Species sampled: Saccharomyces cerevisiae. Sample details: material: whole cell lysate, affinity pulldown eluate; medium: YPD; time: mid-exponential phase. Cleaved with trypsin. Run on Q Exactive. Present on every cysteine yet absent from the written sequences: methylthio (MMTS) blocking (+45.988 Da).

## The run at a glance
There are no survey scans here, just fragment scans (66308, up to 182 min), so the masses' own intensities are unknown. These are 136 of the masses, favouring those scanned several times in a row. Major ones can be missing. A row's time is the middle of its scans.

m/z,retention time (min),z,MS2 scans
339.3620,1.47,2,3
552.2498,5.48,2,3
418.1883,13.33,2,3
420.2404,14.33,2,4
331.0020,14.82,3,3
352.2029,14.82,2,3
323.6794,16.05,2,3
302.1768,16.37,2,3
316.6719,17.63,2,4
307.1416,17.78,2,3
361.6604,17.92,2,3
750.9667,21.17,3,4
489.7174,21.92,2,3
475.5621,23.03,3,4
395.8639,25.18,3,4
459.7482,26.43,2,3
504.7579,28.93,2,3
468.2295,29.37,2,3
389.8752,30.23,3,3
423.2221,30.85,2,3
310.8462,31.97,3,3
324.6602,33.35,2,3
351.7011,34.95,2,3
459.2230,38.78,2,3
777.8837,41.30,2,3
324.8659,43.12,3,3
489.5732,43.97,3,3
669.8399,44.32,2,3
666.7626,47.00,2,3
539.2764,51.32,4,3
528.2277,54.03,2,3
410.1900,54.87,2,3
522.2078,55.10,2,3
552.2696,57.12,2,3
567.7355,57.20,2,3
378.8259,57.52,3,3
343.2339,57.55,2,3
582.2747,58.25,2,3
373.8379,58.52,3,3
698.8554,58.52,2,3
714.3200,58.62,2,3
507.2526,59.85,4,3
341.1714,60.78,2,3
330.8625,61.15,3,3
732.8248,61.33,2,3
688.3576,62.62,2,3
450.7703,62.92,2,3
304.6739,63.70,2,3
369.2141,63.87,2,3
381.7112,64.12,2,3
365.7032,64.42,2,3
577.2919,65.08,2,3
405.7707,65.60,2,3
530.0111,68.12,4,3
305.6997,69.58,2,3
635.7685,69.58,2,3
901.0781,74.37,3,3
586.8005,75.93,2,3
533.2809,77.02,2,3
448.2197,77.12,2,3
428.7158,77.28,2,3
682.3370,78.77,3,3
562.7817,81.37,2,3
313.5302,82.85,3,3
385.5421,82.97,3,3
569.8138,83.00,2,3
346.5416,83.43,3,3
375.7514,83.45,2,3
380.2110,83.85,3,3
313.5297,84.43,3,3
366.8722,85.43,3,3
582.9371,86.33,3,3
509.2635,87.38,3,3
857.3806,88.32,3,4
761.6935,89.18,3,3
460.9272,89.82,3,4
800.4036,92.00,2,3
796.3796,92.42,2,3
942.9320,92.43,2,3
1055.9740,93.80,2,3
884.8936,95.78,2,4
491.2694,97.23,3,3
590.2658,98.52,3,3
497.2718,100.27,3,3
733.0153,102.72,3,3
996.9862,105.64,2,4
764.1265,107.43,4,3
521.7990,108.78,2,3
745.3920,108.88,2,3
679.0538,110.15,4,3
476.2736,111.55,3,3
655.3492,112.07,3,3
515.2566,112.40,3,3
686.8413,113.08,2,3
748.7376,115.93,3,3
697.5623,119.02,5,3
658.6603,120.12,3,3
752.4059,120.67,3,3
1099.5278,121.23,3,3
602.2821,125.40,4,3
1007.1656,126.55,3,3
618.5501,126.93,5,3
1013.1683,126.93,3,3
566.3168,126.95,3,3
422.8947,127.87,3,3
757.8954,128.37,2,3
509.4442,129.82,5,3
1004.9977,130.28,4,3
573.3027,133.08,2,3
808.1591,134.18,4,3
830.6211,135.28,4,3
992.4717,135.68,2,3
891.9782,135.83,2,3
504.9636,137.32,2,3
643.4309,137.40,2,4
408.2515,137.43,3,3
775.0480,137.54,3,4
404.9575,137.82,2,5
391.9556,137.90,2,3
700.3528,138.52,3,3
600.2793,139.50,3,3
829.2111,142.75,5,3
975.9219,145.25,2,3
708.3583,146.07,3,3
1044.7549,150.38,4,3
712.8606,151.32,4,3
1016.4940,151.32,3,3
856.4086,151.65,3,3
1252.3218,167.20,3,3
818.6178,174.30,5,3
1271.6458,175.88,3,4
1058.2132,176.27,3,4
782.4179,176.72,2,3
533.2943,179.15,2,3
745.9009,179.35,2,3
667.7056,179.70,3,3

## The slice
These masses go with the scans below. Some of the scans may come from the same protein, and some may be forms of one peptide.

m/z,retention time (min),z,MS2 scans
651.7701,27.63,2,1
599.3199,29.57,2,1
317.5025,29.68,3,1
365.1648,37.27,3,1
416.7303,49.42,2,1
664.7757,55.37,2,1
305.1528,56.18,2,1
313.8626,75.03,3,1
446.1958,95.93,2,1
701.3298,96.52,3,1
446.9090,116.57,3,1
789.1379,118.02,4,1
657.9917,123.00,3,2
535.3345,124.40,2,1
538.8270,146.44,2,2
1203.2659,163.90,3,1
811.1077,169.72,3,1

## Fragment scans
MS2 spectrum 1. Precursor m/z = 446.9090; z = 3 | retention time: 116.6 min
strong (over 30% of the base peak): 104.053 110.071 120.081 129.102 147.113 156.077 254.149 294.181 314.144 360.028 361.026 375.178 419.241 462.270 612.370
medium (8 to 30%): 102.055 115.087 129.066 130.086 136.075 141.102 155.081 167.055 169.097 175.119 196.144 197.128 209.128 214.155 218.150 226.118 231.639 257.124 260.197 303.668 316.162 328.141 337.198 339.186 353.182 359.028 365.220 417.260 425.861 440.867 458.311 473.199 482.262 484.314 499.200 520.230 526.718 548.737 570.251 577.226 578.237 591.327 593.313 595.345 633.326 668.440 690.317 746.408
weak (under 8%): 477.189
Peak identities:
ion	m/z
y1+	147.113
y2+	294.181
y3+	365.220
y4+	462.270
y4++	231.639
y5+	593.313
b5+	633.326
b6+	746.408
y1-H2O+	129.102
y1-NH3+	130.086
internal-KEIL	484.314
Imm-E	102.055
Imm-M	104.053
Imm-F	120.081
Putative peptide: FDKEILMPAFK
Estimated confidence: very high
Protein: ATP-dependent RNA helicase DBP7 (DBP7, P36120)

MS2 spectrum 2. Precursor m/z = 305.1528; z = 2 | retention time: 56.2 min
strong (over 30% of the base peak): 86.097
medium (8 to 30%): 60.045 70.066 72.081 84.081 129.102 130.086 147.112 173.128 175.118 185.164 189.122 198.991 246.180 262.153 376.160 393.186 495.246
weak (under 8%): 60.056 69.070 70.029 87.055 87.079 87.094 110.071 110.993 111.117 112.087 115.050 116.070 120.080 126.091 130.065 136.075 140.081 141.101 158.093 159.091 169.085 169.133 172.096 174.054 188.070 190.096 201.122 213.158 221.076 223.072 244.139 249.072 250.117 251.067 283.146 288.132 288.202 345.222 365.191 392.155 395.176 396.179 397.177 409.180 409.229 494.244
Peak identities: no ion series assigned
Putative peptide: none found

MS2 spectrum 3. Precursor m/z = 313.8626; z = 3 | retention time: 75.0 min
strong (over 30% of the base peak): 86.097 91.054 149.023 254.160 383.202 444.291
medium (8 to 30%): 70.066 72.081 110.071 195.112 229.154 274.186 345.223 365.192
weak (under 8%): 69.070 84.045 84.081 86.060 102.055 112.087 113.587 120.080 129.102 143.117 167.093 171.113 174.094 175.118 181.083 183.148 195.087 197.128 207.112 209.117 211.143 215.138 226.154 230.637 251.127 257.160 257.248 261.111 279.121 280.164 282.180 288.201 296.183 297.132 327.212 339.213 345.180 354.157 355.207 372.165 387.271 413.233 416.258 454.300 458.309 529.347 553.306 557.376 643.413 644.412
Peak identities:
ion	m/z
y2+	274.186
y3+	387.271
y4+	444.291
y5+	557.376
b2+	254.160
b3+	383.202
b5+	553.306
y2-NH3+	257.160
b3-H2O+	365.192
a3+	355.207
internal-LG-CO	143.117
internal-LG	171.113
internal-GLR	327.212
Imm-P	70.066
Imm-V	72.081
Imm-E-H2O	84.045
Imm-L/I	86.097
Imm-E	102.055
Imm-R-NH3	112.087
Putative peptide: RPELGLRV
Estimated confidence: very high
Protein: Dolichyl-diphosphooligosaccharide--protein glycosyltransferase subunit STT3 (STT3, P39007)

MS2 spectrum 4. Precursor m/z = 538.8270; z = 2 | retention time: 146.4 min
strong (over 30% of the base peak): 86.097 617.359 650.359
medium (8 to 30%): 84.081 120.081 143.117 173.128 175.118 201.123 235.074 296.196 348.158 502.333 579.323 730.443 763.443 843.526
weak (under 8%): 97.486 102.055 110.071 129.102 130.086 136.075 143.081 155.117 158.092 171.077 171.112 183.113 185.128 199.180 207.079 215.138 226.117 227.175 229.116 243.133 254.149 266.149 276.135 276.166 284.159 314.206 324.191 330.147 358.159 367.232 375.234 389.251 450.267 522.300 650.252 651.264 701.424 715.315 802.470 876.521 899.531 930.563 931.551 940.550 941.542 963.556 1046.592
Peak identities:
ion	m/z
y1+	175.118
y3+	375.234
y4+	522.300
y5+	579.323
y6+	650.359
y7+	763.443
y8+	876.521
y9+	963.556
b2+	201.123
b3+	314.206
y1-NH3+	158.092
b2-H2O+	183.113
b3-H2O+	296.196
a2+	173.128
internal-LA	185.128
internal-IL-CO	199.180
internal-IL	227.175
internal-AGF	276.135
Imm-L/I	86.097
Imm-F	120.081
Putative peptide: LSILAGFISR
Estimated confidence: very high
Protein: Pro-apoptotic serine protease NMA111 (NMA111, P53920)

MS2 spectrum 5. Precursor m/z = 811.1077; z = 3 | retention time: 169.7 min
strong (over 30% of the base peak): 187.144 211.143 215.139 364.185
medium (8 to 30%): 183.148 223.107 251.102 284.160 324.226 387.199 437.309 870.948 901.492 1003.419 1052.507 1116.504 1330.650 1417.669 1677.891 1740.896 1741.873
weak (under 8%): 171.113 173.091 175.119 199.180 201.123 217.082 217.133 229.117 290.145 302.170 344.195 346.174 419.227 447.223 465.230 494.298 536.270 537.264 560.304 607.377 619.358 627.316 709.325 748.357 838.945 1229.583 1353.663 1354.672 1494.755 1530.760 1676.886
Peak identities:
ion	m/z
y1+	175.119
y2+	290.145
y5+	627.316
y8+	1003.419
y9+	1116.504
y10+	1229.583
y11+	1330.650
y12+	1417.669
y13+	1530.760
y15+	1740.896
y15++	870.948
b2+	215.139
b3+	302.170
b4+	465.230
y9-CH4SO+	1052.507
y12-CH4SO+	1353.663
y15-CH4SO+	1676.886
y15-CH4SO++	838.945
b3-H2O+	284.160
b4-H2O+	447.223
b5-H2O+	560.304
a2+	187.144
internal-LP-CO	183.148
internal-LS	201.123
internal-LP	211.143
internal-DT	217.082
internal-SY-CO	223.107
internal-SY	251.102
internal-LLP	324.226
internal-LSY-H2O	346.174
internal-LSY	364.185
internal-LLPI	437.309
y12-CH4SO+ isotope	1354.672
y15-CH4SO+ isotope	1677.891
Putative peptide: TLSYLLPIISTILNM(ox)DTHVDR
Estimated confidence: high
Protein: ATP-dependent RNA helicase DBP7 (DBP7, P36120)

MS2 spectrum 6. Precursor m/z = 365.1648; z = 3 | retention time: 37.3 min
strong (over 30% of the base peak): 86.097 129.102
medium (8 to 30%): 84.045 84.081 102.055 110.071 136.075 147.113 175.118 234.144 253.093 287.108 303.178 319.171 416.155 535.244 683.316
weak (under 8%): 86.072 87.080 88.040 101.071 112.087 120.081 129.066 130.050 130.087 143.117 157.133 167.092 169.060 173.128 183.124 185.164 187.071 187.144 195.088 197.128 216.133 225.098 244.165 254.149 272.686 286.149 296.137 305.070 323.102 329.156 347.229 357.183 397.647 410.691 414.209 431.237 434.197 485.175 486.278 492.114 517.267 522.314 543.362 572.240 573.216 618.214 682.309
Peak identities:
ion	m/z
y1+	147.113
y2+	234.144
y3+	347.229
b2+	253.093
b3+	416.155
b5+	618.214
y1-H2O+	129.102
y1-NH3+	130.087
y2-H2O+	216.133
b4-H2O+	485.175
a1+	88.040
a2+	225.098
Imm-E-H2O	84.045
Imm-K-NH3	84.081
Imm-L/I	86.097
Imm-E	102.055
Imm-H	110.071
Imm-Y	136.075
Putative peptide: DHYSDEISK
Estimated confidence: very high
Protein: SWI5-dependent HO expression protein 3 (SHE3, P38272)

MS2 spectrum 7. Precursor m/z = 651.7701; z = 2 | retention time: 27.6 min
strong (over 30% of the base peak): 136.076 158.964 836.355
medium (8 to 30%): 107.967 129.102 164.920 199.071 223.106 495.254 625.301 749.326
Peak identities:
ion	m/z
y6+	749.326
y7+	836.355
y1-H2O+	129.102
b2-H2O+	199.071
Imm-Y	136.076
Putative peptide: ESSYSSEEQEK
Estimated confidence: low
Protein: ATP-dependent RNA helicase DBP7 (DBP7, P36120), if the peptide is right

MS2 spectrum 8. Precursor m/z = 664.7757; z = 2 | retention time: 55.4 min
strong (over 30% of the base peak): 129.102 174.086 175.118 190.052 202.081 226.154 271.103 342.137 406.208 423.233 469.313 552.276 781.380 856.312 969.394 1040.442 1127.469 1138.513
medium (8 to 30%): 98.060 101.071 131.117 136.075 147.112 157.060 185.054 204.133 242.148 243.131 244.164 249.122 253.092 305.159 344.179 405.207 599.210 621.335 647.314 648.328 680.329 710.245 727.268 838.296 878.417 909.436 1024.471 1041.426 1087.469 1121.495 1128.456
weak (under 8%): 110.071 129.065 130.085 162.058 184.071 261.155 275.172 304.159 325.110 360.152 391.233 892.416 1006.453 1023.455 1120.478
Peak identities:
ion	m/z
y1+	147.112
y5+	599.210
y6+	727.268
y7+	856.312
y8+	969.394
y9+	1040.442
y10+	1127.469
b2+	202.081
b4+	360.152
y1-H2O+	129.102
y1-NH3+	130.085
y6-NH3+	710.245
y7-H2O+	838.296
b2-H2O+	184.071
b2-NH3+	185.054
b3-H2O+	271.103
b4-H2O+	342.137
a2+	174.086
Imm-Q	101.071
Putative peptide: NSSAIEQSCSEK
Estimated confidence: very high
Protein: SWI5-dependent HO expression protein 3 (SHE3, P38272)

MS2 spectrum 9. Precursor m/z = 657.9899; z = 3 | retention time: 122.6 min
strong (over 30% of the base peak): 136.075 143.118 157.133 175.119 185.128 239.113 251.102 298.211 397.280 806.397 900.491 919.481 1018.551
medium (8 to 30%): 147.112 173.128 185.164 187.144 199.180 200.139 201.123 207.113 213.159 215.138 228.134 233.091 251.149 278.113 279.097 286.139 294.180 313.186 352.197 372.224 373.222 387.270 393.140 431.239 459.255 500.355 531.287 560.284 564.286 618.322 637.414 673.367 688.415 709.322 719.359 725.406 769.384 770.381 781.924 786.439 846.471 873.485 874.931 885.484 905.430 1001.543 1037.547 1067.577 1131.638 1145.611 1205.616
Peak identities:
ion	m/z
y1+	147.112
y2+	294.180
y3+	431.239
y4+	560.284
y5+	673.367
y7+	900.491
y8+	1001.543
b2+	239.113
b3+	352.197
b7+	709.322
Putative peptide: THLGGQDFDTNLLEHFK
Estimated confidence: very high
Protein: Ribosome-associated molecular chaperone SSB2 (SSB2, P40150) (or a close relative)

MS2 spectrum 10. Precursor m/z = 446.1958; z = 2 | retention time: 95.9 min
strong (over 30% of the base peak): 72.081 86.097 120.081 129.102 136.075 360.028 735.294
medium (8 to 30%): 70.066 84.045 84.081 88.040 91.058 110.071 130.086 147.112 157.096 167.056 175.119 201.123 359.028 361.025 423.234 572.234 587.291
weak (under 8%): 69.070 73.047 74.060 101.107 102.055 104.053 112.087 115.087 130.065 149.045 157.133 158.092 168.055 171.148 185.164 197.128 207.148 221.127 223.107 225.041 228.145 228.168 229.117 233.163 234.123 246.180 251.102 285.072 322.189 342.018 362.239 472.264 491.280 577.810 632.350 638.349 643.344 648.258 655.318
Peak identities:
ion	m/z
y1+	175.119
y2+	322.189
y3+	423.234
y4+	572.234
y5+	735.294
b2+	157.096
y1-NH3+	158.092
a2+	129.102
Imm-V	72.081
Imm-T	74.060
Imm-R-NH3	112.087
Imm-F	120.081
Imm-Y	136.075
Putative peptide: GVYCTFR
Estimated confidence: very high
Protein: Pro-apoptotic serine protease NMA111 (NMA111, P53920)

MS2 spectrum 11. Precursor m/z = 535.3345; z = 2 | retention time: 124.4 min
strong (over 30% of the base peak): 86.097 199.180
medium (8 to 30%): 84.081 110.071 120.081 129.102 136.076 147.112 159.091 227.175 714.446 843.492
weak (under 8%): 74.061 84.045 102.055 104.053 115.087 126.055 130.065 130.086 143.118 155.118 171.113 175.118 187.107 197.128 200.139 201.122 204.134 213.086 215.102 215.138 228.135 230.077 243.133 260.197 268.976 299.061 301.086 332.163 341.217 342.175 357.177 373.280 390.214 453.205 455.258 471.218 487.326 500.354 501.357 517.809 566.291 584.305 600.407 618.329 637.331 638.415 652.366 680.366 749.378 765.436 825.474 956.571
Peak identities:
ion	m/z
y1+	147.112
y2+	260.197
y3+	373.280
y4+	487.326
y5+	600.407
y6+	714.446
y7+	843.492
y8+	956.571
b2+	227.175
y1-H2O+	129.102
y1-NH3+	130.086
y7-H2O+	825.474
b6-NH3+	680.366
a2+	199.180
internal-NL-CO	200.139
internal-LE-CO	215.138
internal-NL	228.135
internal-LE	243.133
internal-LNL	341.217
internal-NLN	342.175
internal-LEN	357.177
internal-NLNL	455.258
internal-ENLN	471.218
Imm-E-H2O	84.045
Imm-K-NH3	84.081
Imm-L/I	86.097
Imm-E	102.055
Putative peptide: LLENLNLLK
Estimated confidence: very high
Protein: SWI5-dependent HO expression protein 3 (SHE3, P38272)

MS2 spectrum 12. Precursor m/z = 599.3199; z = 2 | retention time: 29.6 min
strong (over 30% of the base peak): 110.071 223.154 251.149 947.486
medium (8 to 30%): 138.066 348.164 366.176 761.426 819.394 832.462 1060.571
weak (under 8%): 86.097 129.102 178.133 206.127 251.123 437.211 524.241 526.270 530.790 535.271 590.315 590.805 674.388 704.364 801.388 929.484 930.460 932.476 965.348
Peak identities:
ion	m/z
y6+	674.388
y7+	761.426
y8+	832.462
y9+	947.486
y10+	1060.571
y10++	530.790
b2+	251.149
b3+	366.176
b4+	437.211
b5+	524.241
b10++	526.270
y1-H2O+	129.102
y9-H2O+	929.484
y9-NH3+	930.460
b3-H2O+	348.164
a2+	223.154
parent-H2O++	590.315
parent-NH3++	590.805
Imm-L/I	86.097
Imm-H	110.071
Putative peptide: HIDASGSINRK
Estimated confidence: very high
Protein: Small ribosomal subunit protein eS19A (RPS19A, P07280) (or a close relative)

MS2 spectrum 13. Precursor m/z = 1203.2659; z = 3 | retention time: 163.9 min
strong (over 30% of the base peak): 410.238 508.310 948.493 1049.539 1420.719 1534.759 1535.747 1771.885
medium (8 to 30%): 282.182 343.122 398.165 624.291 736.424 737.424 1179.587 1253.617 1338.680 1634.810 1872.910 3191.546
Peak identities:
ion	m/z
y4+	508.310
y6+	736.424
y8+	948.493
y9+	1049.539
y12+	1420.719
y13+	1534.759
b4-H2O+	343.122
b7-H2O+	624.291
internal-PAL	282.182
internal-PALQ	410.238
Putative peptide: GESSPALQYGISATNFITHVNEIETPDLDTFLK
Estimated confidence: low
Protein: Pro-apoptotic serine protease NMA111 (NMA111, P53920), if the peptide is right

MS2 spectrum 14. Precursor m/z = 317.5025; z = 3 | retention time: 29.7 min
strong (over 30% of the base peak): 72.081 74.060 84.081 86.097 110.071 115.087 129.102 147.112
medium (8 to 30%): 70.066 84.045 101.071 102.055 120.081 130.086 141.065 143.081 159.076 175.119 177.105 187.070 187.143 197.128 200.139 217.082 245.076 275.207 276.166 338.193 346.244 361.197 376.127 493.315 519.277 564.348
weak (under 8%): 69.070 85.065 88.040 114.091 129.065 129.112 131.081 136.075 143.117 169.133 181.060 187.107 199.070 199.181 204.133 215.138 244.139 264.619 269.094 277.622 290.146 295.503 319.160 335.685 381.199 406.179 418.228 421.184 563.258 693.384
Peak identities:
ion	m/z
y1+	147.112
y1++	74.060
y2+	275.207
y3+	346.244
y4+	493.315
y5+	564.348
y6+	693.384
b2+	143.081
y1-H2O+	129.102
y1-NH3+	130.086
y6-H2O++	338.193
a2+	115.087
Imm-E-H2O	84.045
Imm-K-NH3	84.081
Imm-D	88.040
Imm-E	102.055
Imm-F	120.081
Putative peptide: AADEAFAKK
Estimated confidence: very high
Protein: Ribosome-associated molecular chaperone SSB2 (SSB2, P40150) (or a close relative)

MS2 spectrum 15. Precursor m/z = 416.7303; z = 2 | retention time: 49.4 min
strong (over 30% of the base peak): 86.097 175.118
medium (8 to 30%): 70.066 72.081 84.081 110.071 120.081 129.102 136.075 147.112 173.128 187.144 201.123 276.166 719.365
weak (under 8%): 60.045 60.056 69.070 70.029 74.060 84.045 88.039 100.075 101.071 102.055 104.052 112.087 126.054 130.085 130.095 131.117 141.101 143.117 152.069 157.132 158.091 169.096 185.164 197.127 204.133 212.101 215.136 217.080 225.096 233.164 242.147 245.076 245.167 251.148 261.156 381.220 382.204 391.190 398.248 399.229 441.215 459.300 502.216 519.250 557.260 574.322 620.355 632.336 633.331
Peak identities:
ion	m/z
y1+	175.118
y2+	276.166
y3+	391.190
y4+	519.250
y5+	632.336
y6+	719.365
b2+	201.123
y1-NH3+	158.091
a2+	173.128
internal-DT	217.080
internal-LQ	242.147
Imm-S	60.045
Imm-T	74.060
Imm-Q-NH3	84.045
Imm-L/I	86.097
Imm-D	88.039
Imm-Q	101.071
Imm-R-NH3	112.087
Putative peptide: ISLQDTR
Estimated confidence: very high
Protein: SIT4-associating protein SAP185 (SAP185, P40856)

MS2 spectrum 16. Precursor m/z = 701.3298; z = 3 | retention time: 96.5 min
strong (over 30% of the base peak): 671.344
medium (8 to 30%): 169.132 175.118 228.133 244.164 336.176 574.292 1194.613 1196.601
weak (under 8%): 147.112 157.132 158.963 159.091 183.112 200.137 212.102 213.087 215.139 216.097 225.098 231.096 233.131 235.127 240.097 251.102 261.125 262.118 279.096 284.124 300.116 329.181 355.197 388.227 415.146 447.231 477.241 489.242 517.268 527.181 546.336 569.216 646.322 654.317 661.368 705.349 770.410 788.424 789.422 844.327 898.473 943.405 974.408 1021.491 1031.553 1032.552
Peak identities:
ion	m/z
y1+	175.118
y3+	388.227
y4+	517.268
y5+	574.292
y6+	671.344
y6++	336.176
y7+	770.410
y8+	898.473
b2+	228.133
b4+	489.242
b9+	974.408
y6-NH3+	654.317
a2+	200.137
internal-NP	212.102
internal-PD	213.087
internal-TE	231.096
internal-NF	262.118
internal-PGE	284.124
internal-PDS	300.116
internal-PDSD	415.146
Putative peptide: LNFNPDSDATEQVPGEVNR
Estimated confidence: very high
Protein: SIT4-associating protein SAP185 (SAP185, P40856)

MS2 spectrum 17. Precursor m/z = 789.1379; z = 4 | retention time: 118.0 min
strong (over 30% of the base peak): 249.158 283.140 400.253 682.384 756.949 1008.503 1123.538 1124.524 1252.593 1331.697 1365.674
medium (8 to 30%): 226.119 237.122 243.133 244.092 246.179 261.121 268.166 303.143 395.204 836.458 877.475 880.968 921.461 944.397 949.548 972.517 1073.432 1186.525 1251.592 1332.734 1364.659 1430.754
Peak identities:
ion	m/z
y7+	944.397
y8+	1073.432
y9+	1186.525
b4+	400.253
b5++	249.158
b7+	682.384
b9+	836.458
b10+	949.548
y11-CH4SO+	1364.659
internal-APG	226.119
internal-PGL	268.166
internal-PGQ	283.140
Putative peptide: KLSAPGQPGLYIDQQELELEEDDYKM(ox)K
Estimated confidence: high
Protein: Transposon Ty1-JR2 Gag-Pol polyprotein (TY1B-JR2, P47100) (or a close relative)

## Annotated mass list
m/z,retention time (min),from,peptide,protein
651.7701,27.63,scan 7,ESSYSSEEQEK (uncertain),"DBP7, if the peptide is right"
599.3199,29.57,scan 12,HIDASGSINRK,RPS19A (or a close relative)
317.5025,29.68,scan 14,AADEAFAKK,SSB2 (or a close relative)
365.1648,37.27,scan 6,DHYSDEISK,SHE3
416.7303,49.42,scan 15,ISLQDTR,SAP185
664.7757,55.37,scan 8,NSSAIEQSCSEK,SHE3
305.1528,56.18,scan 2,no label,-
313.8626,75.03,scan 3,RPELGLRV,STT3
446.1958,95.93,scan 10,GVYCTFR,NMA111
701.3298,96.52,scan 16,LNFNPDSDATEQVPGEVNR,SAP185
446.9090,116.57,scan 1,FDKEILMPAFK,DBP7
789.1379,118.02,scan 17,KLSAPGQPGLYIDQQELELEEDDYKM(ox)K,TY1B-JR2 (or a close relative)
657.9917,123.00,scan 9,THLGGQDFDTNLLEHFK,SSB2 (or a close relative)
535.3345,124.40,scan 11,LLENLNLLK,SHE3
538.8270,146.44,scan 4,LSILAGFISR,NMA111
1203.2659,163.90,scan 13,GESSPALQYGISATNFITHVNEIETPDLDTFLK (uncertain),"NMA111, if the peptide is right"
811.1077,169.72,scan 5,TLSYLLPIISTILNM(ox)DTHVDR,DBP7

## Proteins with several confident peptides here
- Scans 1 and 5: 2 peptides of ATP-dependent RNA helicase DBP7 (DBP7, P36120). These scans cover residues 198-218 and 592-602 of its 742 residues. Scan 7 may belong here too.
- Scans 4 and 10: 2 peptides of Pro-apoptotic serine protease NMA111 (NMA111, P53920). These scans cover residues 195-204 and 897-903 of its 997 residues. Scan 13 may belong here too.
- Scans 6, 8 and 11: 3 peptides of SWI5-dependent HO expression protein 3 (SHE3, P38272). These scans cover residues 84-92, 139-150 and 170-178 of its 425 residues.
- Scans 9 and 14: 2 peptides of Ribosome-associated molecular chaperone SSB2 (SSB2, P40150). These scans cover residues 229-245 and 531-539 of its 613 residues. Each could also come from a close relative.
- Scans 15 and 16: 2 peptides of SIT4-associating protein SAP185 (SAP185, P40856). These scans cover residues 634-640 and 877-895 of its 1058 residues.